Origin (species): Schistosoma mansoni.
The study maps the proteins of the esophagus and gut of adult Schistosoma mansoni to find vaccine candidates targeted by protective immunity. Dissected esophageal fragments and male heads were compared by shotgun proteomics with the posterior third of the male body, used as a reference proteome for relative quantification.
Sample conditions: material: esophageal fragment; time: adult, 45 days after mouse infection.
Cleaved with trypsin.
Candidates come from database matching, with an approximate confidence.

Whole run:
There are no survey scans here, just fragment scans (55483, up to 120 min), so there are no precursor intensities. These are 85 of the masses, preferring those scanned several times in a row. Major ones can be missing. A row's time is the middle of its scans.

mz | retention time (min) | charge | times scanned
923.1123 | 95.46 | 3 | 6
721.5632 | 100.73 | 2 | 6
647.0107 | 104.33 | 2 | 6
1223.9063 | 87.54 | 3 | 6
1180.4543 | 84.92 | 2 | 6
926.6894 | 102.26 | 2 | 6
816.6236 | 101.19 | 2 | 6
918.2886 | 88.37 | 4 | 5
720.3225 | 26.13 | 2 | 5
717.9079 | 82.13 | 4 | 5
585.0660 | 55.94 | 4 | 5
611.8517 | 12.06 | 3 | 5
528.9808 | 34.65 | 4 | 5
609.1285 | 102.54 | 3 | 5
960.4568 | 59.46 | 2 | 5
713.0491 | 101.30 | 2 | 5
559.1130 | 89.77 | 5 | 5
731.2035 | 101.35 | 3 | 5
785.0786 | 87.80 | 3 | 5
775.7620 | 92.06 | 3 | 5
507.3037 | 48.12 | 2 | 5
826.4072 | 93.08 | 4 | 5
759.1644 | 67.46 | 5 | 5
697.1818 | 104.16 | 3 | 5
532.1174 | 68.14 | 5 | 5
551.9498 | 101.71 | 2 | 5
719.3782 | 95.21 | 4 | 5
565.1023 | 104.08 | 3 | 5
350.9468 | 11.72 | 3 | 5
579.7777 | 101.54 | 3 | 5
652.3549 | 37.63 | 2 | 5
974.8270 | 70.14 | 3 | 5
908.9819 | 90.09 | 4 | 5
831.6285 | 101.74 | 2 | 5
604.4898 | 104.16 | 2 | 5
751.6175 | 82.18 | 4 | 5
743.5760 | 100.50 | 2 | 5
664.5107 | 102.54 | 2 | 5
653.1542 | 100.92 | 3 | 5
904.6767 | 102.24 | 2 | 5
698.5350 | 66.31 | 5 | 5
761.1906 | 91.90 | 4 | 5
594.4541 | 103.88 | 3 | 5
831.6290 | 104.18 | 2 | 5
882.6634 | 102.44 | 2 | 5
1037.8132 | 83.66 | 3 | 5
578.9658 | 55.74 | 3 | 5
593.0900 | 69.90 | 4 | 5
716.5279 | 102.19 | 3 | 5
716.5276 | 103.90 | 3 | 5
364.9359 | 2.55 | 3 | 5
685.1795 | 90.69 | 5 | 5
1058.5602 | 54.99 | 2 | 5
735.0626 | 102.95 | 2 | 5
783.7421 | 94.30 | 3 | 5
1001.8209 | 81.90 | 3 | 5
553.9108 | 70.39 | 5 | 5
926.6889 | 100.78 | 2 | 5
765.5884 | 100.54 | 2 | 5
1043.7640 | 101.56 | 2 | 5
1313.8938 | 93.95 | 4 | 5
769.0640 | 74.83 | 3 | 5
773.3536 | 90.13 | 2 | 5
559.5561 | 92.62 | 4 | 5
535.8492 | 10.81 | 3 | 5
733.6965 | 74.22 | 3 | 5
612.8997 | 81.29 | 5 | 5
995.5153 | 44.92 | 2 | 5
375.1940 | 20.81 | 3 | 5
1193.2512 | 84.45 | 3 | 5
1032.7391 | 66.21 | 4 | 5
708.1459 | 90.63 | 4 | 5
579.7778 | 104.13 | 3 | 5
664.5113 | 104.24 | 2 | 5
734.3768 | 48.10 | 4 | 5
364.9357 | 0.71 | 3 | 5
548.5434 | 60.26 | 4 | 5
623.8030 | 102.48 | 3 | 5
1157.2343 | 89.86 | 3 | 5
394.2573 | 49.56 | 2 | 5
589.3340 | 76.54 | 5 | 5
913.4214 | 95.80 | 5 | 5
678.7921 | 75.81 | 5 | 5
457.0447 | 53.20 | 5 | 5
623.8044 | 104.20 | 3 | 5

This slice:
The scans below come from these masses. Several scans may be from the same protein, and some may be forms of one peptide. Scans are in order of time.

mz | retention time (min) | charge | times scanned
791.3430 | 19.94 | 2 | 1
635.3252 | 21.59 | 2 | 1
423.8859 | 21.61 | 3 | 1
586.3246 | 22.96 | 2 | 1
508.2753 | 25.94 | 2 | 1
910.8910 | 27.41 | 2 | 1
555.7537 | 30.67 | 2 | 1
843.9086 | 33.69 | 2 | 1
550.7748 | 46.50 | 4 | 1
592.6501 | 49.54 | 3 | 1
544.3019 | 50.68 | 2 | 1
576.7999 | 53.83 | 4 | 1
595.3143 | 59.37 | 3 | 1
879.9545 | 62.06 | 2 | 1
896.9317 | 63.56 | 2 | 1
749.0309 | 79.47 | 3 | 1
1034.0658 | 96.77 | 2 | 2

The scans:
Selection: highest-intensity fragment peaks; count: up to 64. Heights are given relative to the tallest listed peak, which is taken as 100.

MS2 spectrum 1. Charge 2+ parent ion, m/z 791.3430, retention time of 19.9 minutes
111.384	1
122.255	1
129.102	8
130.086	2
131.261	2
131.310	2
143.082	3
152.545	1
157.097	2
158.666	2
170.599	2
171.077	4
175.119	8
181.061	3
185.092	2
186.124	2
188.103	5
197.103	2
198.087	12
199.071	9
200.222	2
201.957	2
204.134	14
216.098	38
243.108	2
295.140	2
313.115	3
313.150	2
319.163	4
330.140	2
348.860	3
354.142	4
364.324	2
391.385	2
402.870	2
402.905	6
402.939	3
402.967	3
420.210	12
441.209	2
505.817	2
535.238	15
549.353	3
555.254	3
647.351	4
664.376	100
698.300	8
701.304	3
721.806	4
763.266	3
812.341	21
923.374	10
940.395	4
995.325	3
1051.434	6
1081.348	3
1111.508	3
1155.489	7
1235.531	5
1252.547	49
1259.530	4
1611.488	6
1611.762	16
Peptide: NTNPSQQNYDTDGK
Match confidence: 99%
Runners-up: -
Source protein: Calcium-transporting ATPase (A0A5K4FAG2)
Identified fragments:
204.134	y(2)
319.163	y(3)
420.210	y(4)
535.238	y(5)
698.300	y(6)
812.341	y(7)
940.395	y(8)
1155.489	y(10)
1252.547	y(11)
216.098	b(2)
330.140	b(3)
129.102	y(1)-H2O
130.086	y(1)-NH3
186.124	y(2)-H2O
923.374	y(8)-NH3
1051.434	y(9)-NH3
1235.531	y(11)-NH3
198.087	b(2)-H2O
199.071	b(2)-NH3
313.115	b(3)-NH3
188.103	a(2)
157.097	internal PS-CO
185.092	internal PS
243.108	internal QN
295.140	internal TNP-H2O
313.150	internal TNP
441.209	internal PSQQ
555.254	internal PSQQN

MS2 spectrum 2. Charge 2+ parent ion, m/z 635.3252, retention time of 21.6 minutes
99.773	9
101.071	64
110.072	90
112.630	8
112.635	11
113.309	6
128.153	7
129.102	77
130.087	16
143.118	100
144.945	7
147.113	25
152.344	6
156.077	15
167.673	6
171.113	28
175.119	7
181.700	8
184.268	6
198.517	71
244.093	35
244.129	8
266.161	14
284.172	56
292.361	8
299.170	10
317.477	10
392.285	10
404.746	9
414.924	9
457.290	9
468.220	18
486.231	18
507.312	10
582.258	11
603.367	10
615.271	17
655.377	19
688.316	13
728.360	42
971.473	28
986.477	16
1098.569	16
Peptide: GLQDKIESDHK
Match confidence: 99%
Runners-up: -
Source protein: Calcium-transporting ATPase (A0A5K4FAG2)
Identified fragments:
147.113	y(1)
284.172	y(2)
486.231	y(4)
615.271	y(5)
728.360	y(6)
971.473	y(8)
171.113	b(2)
299.170	b(3)
655.377	b(6)
986.477	b(9)
129.102	y(1)-H2O
130.087	y(1)-NH3
266.161	y(2)-H2O
468.220	y(4)-H2O
143.118	a(2)
244.093	internal QD
244.129	internal DK
101.071	imm Q
110.072	imm H

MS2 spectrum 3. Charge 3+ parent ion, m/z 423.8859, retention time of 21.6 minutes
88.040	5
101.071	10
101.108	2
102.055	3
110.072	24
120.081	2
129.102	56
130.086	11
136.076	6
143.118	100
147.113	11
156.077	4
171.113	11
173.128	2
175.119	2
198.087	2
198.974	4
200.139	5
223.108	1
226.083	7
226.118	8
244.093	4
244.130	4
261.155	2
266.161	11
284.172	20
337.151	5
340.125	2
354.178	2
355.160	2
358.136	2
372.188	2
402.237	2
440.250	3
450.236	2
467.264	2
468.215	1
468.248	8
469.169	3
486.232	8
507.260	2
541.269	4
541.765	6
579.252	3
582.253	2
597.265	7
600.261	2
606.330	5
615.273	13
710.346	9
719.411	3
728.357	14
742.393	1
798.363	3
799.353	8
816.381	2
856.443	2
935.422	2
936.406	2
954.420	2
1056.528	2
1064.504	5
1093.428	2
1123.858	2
Same neutral mass as scan 2, at another charge and at about the same time. The peaks in common include that scan's b(2), y(1), y(2), y(4), y(5) and y(6).
Peptide: GLQDKIESDHK
Match confidence: 99%
Runners-up: -
Source protein: Calcium-transporting ATPase (A0A5K4FAG2)
Identified fragments:
147.113	y(1)
284.172	y(2)
486.232	y(4)
615.273	y(5)
728.357	y(6)
171.113	b(2)
129.102	y(1)-H2O
130.086	y(1)-NH3
266.161	y(2)-H2O
468.215	y(4)-H2O
597.265	y(5)-H2O
710.346	y(6)-H2O
541.269	y(9)-H2O²⁺
541.765	y(9)-NH3²⁺
143.118	a(2)
244.093	internal QD
244.130	internal DK
340.125	internal SDH
372.188	internal QDK
469.169	internal ESDH
88.040	imm D
101.071	imm Q
101.108	imm K
102.055	imm E
110.072	imm H

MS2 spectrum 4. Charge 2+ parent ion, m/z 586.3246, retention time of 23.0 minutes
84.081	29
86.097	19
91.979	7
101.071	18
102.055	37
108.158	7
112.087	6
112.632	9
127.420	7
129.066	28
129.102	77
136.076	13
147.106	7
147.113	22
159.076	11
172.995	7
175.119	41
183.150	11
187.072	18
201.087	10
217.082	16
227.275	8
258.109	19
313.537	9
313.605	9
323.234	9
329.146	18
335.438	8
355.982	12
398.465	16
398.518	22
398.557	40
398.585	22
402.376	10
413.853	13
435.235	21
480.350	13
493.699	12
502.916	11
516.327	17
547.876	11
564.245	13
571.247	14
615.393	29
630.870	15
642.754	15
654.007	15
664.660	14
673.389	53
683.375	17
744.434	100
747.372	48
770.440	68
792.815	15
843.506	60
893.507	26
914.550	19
Peptide: GAEAVEVVNKR
Match confidence: 99%
Runners-up: -
Source protein: Calcium-transporting ATPase (A0A5K4FAG2)
Identified fragments:
175.119	y(1)
516.327	y(4)
615.393	y(5)
744.434	y(6)
843.506	y(7)
914.550	y(8)
129.066	b(2)
258.109	b(3)
329.146	b(4)
101.071	a(2)
84.081	imm K-NH3
102.055	imm E
112.087	imm R-NH3

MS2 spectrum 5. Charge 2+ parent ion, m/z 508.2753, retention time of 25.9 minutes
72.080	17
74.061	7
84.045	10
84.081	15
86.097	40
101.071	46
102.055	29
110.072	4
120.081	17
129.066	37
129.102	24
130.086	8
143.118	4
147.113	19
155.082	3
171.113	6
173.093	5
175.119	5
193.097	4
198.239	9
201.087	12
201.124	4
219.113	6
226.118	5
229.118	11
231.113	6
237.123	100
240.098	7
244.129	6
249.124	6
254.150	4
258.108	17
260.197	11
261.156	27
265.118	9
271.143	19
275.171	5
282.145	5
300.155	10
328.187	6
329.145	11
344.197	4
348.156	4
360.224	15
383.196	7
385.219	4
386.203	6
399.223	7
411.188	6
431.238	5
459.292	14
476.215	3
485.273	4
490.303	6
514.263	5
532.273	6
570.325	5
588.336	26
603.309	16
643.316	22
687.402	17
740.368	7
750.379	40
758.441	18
Relative to scan 4, this peptide measures about 156.10 Da lighter. The peaks in common include scan 4's b(2), b(3) and b(4). Moved by the same mass: scan 4's y(4) to 360.224 (y(3) here), y(5) to 459.292 (y(4) here), y(6) to 588.336 (y(5) here), y(7) to 687.402 (y(6) here), y(8) to 758.441 (y(7) here).
Peptide: GAEAVEVVNK
Match confidence: 99%
Runners-up: -
Source protein: Calcium-transporting ATPase (A0A5K4FAG2)
Identified fragments:
147.113	y(1)
261.156	y(2)
360.224	y(3)
459.292	y(4)
588.336	y(5)
687.402	y(6)
758.441	y(7)
129.066	b(2)
258.108	b(3)
329.145	b(4)
129.102	y(1)-H2O
130.086	y(1)-NH3
244.129	y(2)-NH3
570.325	y(5)-H2O
240.098	b(3)-H2O
101.071	a(2)
282.145	internal EAV-H2O
300.155	internal EAV
328.187	internal VEV
399.223	internal AVEV
72.080	imm V
84.045	imm E-H2O
84.081	imm K-NH3
102.055	imm E

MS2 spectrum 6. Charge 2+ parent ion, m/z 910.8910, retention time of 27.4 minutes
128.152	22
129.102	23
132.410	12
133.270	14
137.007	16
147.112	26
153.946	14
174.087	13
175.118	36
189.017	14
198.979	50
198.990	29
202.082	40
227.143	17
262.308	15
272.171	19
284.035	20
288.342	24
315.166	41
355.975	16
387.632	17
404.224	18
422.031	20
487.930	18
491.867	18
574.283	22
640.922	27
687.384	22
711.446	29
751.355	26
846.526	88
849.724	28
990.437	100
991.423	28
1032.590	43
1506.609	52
Peptide: NSLGSGDAEATEDGSDAPK
Match confidence: 90%
Runners-up: -
Source protein: Calcium-transporting ATPase (A0A5K4FAG2)
Identified fragments:
147.112	y(1)
574.283	y(6)
990.437	y(10)
202.082	b(2)
315.166	b(3)
129.102	y(1)-H2O
174.087	a(2)

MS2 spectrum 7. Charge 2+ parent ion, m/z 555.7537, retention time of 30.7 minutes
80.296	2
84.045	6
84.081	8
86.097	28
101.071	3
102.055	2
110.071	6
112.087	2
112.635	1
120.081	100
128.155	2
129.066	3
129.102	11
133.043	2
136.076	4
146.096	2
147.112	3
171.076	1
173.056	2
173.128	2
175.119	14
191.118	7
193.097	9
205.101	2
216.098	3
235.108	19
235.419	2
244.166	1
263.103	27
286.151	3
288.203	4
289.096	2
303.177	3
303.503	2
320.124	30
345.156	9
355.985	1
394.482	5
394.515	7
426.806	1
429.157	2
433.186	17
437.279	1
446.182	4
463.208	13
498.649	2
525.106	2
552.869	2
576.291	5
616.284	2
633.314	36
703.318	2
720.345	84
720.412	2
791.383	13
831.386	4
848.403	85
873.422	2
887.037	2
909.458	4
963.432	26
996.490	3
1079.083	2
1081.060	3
Peptide: FDGASGLC[Carbamidomethyl]QR
Match confidence: 99%
Runners-up: -
Source protein: Calcium-transporting ATPase (A0A5K4FAG2)
Identified fragments:
175.119	y(1)
303.177	y(2)
463.208	y(3)
576.291	y(4)
633.314	y(5)
720.345	y(6)
791.383	y(7)
848.403	y(8)
963.432	y(9)
263.103	b(2)
320.124	b(3)
286.151	y(2)-NH3
446.182	y(3)-NH3
616.284	y(5)-NH3
703.318	y(6)-NH3
235.108	a(2)
129.066	internal GA
173.056	internal DG
216.098	internal GAS
289.096	internal C[Carbamidomethyl]Q
84.045	imm Q-NH3
86.097	imm L/I
101.071	imm Q
112.087	imm R-NH3
120.081	imm F
133.043	imm C(cam)

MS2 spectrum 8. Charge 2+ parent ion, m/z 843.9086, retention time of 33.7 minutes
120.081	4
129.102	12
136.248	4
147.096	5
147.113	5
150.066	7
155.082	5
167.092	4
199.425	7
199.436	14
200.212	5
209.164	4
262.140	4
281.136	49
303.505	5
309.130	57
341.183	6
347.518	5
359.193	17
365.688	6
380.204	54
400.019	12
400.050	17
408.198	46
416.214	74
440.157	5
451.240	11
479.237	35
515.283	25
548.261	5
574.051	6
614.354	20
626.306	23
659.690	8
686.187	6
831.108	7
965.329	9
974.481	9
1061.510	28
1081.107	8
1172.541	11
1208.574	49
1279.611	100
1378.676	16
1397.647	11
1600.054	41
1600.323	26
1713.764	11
Peptide: GGGHVAFSGTSDVVGPDK
Match confidence: 99%
Runners-up: -
Source protein: Calcium-transporting ATPase (A0A5K4FAG2)
Identified fragments:
147.113	y(1)
262.140	y(2)
359.193	y(3)
416.214	y(4)
515.283	y(5)
614.354	y(6)
974.481	y(10)
1061.510	y(11)
1208.574	y(12)
1279.611	y(13)
1378.676	y(14)
309.130	b(4)
408.198	b(5)
479.237	b(6)
626.306	b(7)
1172.541	b(13)
129.102	y(1)-H2O
341.183	y(3)-H2O
281.136	a(4)
380.204	a(5)
451.240	a(6)
155.082	internal GP
120.081	imm F

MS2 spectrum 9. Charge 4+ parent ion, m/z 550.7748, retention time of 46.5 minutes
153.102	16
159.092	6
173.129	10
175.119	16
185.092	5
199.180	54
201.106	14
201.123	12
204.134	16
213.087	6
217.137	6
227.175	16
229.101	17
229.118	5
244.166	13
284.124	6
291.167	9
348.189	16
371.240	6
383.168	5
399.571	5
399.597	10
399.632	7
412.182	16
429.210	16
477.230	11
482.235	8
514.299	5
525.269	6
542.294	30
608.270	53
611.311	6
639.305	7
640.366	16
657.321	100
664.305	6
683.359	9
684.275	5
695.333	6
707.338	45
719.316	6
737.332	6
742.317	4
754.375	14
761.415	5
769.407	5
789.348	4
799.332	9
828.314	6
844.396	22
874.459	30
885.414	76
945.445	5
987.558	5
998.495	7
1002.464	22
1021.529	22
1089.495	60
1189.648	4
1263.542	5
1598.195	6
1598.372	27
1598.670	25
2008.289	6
Peptide: KGENIDPMLLSGTHVMEGSGK
Match confidence: 99%
Runners-up: -
Source protein: Calcium-transporting ATPase (A0A5K4FAG2)
Identified fragments:
204.134	y(2)
291.167	y(3)
348.189	y(4)
477.230	y(5)
608.270	y(6)
707.338	y(7)
844.396	y(8)
945.445	y(9)
1002.464	y(10)
1089.495	y(11)
429.210	b(4)
542.294	b(5)
657.321	b(6)
754.375	b(7)
885.414	b(8)
998.495	b(9)
412.182	b(4)-NH3
525.269	b(5)-NH3
639.305	b(6)-H2O
514.299	a(5)
173.129	internal LS-CO
185.092	internal DP-CO
199.180	internal LL-CO
201.106	internal PM-CO
201.123	internal LS
213.087	internal DP
227.175	internal LL
229.101	internal PM
229.118	internal ID
383.168	internal SGTH

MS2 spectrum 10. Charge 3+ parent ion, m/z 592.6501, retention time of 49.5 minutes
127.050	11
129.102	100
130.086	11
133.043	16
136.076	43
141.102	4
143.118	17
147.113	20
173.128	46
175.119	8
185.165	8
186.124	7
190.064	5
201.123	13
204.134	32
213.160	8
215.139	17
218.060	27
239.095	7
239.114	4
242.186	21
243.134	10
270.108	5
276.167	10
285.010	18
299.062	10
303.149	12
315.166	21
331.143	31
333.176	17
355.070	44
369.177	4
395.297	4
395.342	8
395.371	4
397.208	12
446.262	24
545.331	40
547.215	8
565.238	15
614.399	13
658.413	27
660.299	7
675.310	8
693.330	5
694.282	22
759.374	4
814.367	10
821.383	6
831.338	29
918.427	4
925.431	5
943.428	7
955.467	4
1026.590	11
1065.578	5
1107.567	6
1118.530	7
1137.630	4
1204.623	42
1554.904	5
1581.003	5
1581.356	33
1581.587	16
Peptide: C[Carbamidomethyl]GILKPGDNYIVLEGK
Match confidence: 99%
Runners-up: -
Source protein: Calcium-transporting ATPase (A0A5K4FAG2)
Identified fragments:
147.113	y(1)
204.134	y(2)
333.176	y(3)
446.262	y(4)
545.331	y(5)
658.413	y(6)
1107.567	y(10)
1204.623	y(11)
218.060	b(2)
331.143	b(3)
955.467	b(9)
1118.530	b(10)
129.102	y(1)-H2O
130.086	y(1)-NH3
186.124	y(2)-H2O
315.166	y(3)-H2O
133.043	a(1)
190.064	a(2)
303.149	a(3)
270.108	internal PGD
547.215	internal PGDNY
660.299	internal PGDNYI
136.076	imm Y

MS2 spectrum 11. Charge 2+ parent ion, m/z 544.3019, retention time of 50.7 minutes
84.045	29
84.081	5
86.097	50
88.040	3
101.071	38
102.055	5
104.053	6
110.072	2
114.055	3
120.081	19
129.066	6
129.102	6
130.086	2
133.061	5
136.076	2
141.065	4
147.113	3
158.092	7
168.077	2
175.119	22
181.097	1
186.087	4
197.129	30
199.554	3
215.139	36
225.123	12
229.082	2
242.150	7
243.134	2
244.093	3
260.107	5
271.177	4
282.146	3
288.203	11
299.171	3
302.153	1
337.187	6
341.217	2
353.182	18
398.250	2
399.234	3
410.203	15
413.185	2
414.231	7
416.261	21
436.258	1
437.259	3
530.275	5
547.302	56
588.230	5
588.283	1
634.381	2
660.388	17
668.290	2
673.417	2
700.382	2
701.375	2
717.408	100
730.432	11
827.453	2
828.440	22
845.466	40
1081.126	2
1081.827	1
Peptide: ELQGLMQLR
Match confidence: 99%
Runners-up: -
Source protein: Calcium-transporting ATPase (A0A5K4FAG2)
Identified fragments:
175.119	y(1)
288.203	y(2)
416.261	y(3)
547.302	y(4)
660.388	y(5)
717.408	y(6)
845.466	y(7)
243.134	b(2)
158.092	y(1)-NH3
271.177	y(2)-NH3
398.250	y(3)-H2O
399.234	y(3)-NH3
530.275	y(4)-NH3
700.382	y(6)-NH3
828.440	y(7)-NH3
225.123	b(2)-H2O
353.182	b(3)-H2O
410.203	b(4)-H2O
102.055	a(1)
215.139	a(2)
186.087	internal QG
242.150	internal LQ
260.107	internal MQ
299.171	internal LQG
302.153	internal GLM
84.045	imm E-H2O
86.097	imm L/I
101.071	imm Q
104.053	imm M

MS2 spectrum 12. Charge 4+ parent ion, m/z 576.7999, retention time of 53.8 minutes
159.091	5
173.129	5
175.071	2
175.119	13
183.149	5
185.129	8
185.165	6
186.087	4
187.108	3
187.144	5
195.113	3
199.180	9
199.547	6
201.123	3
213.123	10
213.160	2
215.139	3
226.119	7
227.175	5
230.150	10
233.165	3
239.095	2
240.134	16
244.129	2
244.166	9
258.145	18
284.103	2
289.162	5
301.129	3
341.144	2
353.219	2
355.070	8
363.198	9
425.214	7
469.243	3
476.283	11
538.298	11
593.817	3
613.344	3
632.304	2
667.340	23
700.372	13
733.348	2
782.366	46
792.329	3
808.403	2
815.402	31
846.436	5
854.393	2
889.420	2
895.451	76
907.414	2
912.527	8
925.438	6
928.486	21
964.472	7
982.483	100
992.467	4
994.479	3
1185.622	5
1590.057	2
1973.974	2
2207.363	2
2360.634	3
Peptide: SSPQDKYTLVSGIIDSHISTR
Match confidence: 99%
Runners-up: -
Source protein: Calcium-transporting ATPase (A0A5K4FAG2)
Identified fragments:
175.119	y(1)
363.198	y(3)
476.283	y(4)
613.344	y(5)
700.372	y(6)
815.402	y(7)
928.486	y(8)
1185.622	y(11)
175.071	b(2)
907.414	b(8)
846.436	b(16)²⁺
244.129	a(3)
240.134	internal SGI-H2O
258.145	internal SGI
341.144	internal PQD
425.214	internal SHIS
469.243	internal PQDK
632.304	internal PQDKY
733.348	internal PQDKYT

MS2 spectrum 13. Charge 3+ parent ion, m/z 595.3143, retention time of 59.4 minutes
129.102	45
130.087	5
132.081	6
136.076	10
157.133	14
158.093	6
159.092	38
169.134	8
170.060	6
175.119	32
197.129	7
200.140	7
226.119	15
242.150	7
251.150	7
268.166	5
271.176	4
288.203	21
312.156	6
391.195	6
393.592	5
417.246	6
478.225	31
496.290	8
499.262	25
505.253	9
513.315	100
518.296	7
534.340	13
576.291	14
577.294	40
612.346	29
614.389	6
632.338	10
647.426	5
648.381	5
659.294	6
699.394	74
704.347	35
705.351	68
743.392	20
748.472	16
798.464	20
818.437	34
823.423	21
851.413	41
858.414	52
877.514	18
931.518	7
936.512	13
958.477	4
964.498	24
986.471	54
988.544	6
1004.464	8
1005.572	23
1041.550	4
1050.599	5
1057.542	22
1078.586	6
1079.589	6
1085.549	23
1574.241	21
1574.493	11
Peptide: VRQDLMDQVWPQLR
Match confidence: 99%
Runners-up: -
Source protein: Calcium-transporting ATPase (A0A5K4FAG2)
Identified fragments:
175.119	y(1)
288.203	y(2)
513.315	y(4)
699.394	y(5)
798.464	y(6)
1041.550	y(8)
499.262	b(4)
612.346	b(5)
743.392	b(6)
858.414	b(7)
986.471	b(8)
1085.549	b(9)
158.093	y(1)-NH3
271.176	y(2)-NH3
496.290	y(4)-NH3
958.477	a(8)
1057.542	a(9)
226.119	internal PQ
242.150	internal QL
159.092	imm W
Likely co-fragmented peptide: AKNVAIHLPVDFVTADKFADDANTEIR (5+, m/z 594.91): b(2) 200.140, y(3) 417.246, y(4) 518.296, y(5) 632.338, y(9) 1004.464

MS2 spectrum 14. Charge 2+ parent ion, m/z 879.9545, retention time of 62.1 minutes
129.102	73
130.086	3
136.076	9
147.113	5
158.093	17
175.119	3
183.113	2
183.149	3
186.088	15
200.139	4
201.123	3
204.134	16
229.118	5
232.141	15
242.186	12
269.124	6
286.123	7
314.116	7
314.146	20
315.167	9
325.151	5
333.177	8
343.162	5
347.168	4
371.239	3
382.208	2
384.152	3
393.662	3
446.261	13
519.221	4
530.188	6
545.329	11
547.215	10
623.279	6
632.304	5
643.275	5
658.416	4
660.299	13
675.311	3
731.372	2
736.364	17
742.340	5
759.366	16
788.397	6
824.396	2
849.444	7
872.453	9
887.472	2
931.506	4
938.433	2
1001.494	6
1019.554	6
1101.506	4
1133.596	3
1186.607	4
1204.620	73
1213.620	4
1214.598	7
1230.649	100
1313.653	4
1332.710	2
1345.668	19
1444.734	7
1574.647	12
Against scan 10, the neutral mass is about 17.03 Da lighter. Shared peaks include that scan's y(1), y(2), y(3), y(4), y(5), y(6) and y(11). Shifted by that mass: that scan's b(3) to 314.116, b(9) to 938.433, b(10) to 1101.506.
Peptide: C[Pyro-carbamidomethyl]GILKPGDNYIVLEGK
Match confidence: 70%
Runners-up: -
Source protein: Calcium-transporting ATPase (A0A5K4FAG2), if the peptide is right
Identified fragments:
147.113	y(1)
204.134	y(2)
333.177	y(3)
446.261	y(4)
545.329	y(5)
658.416	y(6)
1204.620	y(11)
1332.710	y(12)
314.116	b(3)
824.396	b(8)
938.433	b(9)
1101.506	b(10)
1313.653	b(12)
129.102	y(1)-H2O
130.086	y(1)-NH3
315.167	y(3)-H2O
1186.607	y(11)-H2O
286.123	a(3)
384.152	internal PGDN
547.215	internal PGDNY
660.299	internal PGDNYI
136.076	imm Y

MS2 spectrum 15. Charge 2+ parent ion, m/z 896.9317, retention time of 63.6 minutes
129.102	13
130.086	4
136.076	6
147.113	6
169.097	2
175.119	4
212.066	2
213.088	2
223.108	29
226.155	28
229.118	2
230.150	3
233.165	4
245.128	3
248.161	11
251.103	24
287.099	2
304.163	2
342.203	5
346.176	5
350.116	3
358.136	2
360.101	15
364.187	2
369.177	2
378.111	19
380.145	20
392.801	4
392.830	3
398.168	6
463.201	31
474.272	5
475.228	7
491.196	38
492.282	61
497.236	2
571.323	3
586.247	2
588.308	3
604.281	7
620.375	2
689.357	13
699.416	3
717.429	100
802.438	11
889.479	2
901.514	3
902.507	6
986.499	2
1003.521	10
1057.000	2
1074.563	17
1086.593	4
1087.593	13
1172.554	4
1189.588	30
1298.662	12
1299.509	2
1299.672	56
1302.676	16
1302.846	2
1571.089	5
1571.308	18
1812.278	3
Peptide: C[Pyro-carbamidomethyl]SFILDANGDPKPFTK
Match confidence: 70%
Runners-up: -
Source protein: Calcium-transporting ATPase (A0A5K4FAG2), if the peptide is right
Identified fragments:
147.113	y(1)
248.161	y(2)
492.282	y(4)
620.375	y(5)
717.429	y(6)
889.479	y(8)
1003.521	y(9)
1074.563	y(10)
1189.588	y(11)
1302.676	y(12)
378.111	b(3)
491.196	b(4)
604.281	b(5)
129.102	y(1)-H2O
130.086	y(1)-NH3
230.150	y(2)-H2O
474.272	y(4)-H2O
699.416	y(6)-H2O
986.499	y(9)-NH3
1172.554	y(11)-NH3
360.101	b(3)-H2O
350.116	a(3)
463.201	a(4)
213.088	internal DP
226.155	internal PK
229.118	internal LD
245.128	internal PF
287.099	internal NGD
342.203	internal ILD
346.176	internal PFT
358.136	internal DANG
571.323	internal PKPFT

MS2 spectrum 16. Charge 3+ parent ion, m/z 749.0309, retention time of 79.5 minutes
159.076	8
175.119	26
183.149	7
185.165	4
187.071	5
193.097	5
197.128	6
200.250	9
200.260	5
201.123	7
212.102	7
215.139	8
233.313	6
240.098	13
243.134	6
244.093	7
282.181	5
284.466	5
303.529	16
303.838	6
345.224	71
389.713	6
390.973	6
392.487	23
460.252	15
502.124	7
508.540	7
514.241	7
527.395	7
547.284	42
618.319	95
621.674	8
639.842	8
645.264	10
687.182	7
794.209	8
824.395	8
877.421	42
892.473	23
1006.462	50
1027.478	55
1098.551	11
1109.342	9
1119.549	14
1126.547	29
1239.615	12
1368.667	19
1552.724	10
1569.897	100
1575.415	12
Peptide: ADQDNLVRDVIEQMASDGLR
Match confidence: 99%
Runners-up: -
Source protein: Calcium-transporting ATPase (A0A5K4FAG2)
Identified fragments:
175.119	y(1)
345.224	y(3)
460.252	y(4)
547.284	y(5)
618.319	y(6)
877.421	y(8)
1006.462	y(9)
1119.549	y(10)
187.071	b(2)
1027.478	b(9)
514.241	b(9)²⁺
1126.547	b(10)
1368.667	b(12)
159.076	a(2)
1098.551	a(10)
215.139	internal IE-CO
243.134	internal IE
244.093	internal DQ

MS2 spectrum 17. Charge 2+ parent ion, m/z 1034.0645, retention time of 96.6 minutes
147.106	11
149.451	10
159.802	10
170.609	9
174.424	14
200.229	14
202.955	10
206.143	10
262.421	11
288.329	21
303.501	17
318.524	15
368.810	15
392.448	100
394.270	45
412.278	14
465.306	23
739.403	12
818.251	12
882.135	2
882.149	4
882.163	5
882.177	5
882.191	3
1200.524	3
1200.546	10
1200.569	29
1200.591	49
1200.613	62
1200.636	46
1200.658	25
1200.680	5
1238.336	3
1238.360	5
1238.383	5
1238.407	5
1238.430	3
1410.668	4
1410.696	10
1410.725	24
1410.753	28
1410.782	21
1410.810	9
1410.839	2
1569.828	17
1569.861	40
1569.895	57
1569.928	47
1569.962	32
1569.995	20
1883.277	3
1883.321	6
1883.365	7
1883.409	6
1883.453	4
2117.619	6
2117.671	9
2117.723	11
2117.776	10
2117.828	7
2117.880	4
Peptide: unidentified

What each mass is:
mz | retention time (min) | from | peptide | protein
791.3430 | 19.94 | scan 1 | NTNPSQQNYDTDGK | Calcium-transporting ATPase (A0A5K4FAG2)
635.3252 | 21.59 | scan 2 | GLQDKIESDHK | Calcium-transporting ATPase (A0A5K4FAG2)
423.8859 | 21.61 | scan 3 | GLQDKIESDHK | Calcium-transporting ATPase (A0A5K4FAG2)
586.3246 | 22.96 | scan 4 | GAEAVEVVNKR | Calcium-transporting ATPase (A0A5K4FAG2)
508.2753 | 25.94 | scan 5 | GAEAVEVVNK | Calcium-transporting ATPase (A0A5K4FAG2)
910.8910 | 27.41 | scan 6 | NSLGSGDAEATEDGSDAPK | Calcium-transporting ATPase (A0A5K4FAG2)
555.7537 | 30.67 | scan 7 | FDGASGLC[Carbamidomethyl]QR | Calcium-transporting ATPase (A0A5K4FAG2)
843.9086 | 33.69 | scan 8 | GGGHVAFSGTSDVVGPDK | Calcium-transporting ATPase (A0A5K4FAG2)
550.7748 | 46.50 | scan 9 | KGENIDPMLLSGTHVMEGSGK | Calcium-transporting ATPase (A0A5K4FAG2)
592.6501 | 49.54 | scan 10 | C[Carbamidomethyl]GILKPGDNYIVLEGK | Calcium-transporting ATPase (A0A5K4FAG2)
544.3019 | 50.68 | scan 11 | ELQGLMQLR | Calcium-transporting ATPase (A0A5K4FAG2)
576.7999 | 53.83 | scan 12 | SSPQDKYTLVSGIIDSHISTR | Calcium-transporting ATPase (A0A5K4FAG2)
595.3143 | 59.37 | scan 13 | VRQDLMDQVWPQLR | Calcium-transporting ATPase (A0A5K4FAG2)
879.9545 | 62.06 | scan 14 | C[Pyro-carbamidomethyl]GILKPGDNYIVLEGK (uncertain) | Calcium-transporting ATPase (A0A5K4FAG2), if the peptide is right
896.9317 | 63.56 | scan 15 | C[Pyro-carbamidomethyl]SFILDANGDPKPFTK (uncertain) | Calcium-transporting ATPase (A0A5K4FAG2), if the peptide is right
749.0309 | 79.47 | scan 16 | ADQDNLVRDVIEQMASDGLR | Calcium-transporting ATPase (A0A5K4FAG2)
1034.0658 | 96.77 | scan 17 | not assigned | -

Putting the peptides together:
- Scans 1, 2, 3, 4, 5, 6, 7, 8, 9, 10, 11, 12, 13 and 16: 13 peptides of Calcium-transporting ATPase (A0A5K4FAG2). These scans cover residues 3-32, 145-155, 214-234, 283-296, 318-335, 357-375, 655-674, 763-778, 792-805 and 810-830 of its 1233 residues. Scans 14 and 15 may belong here too.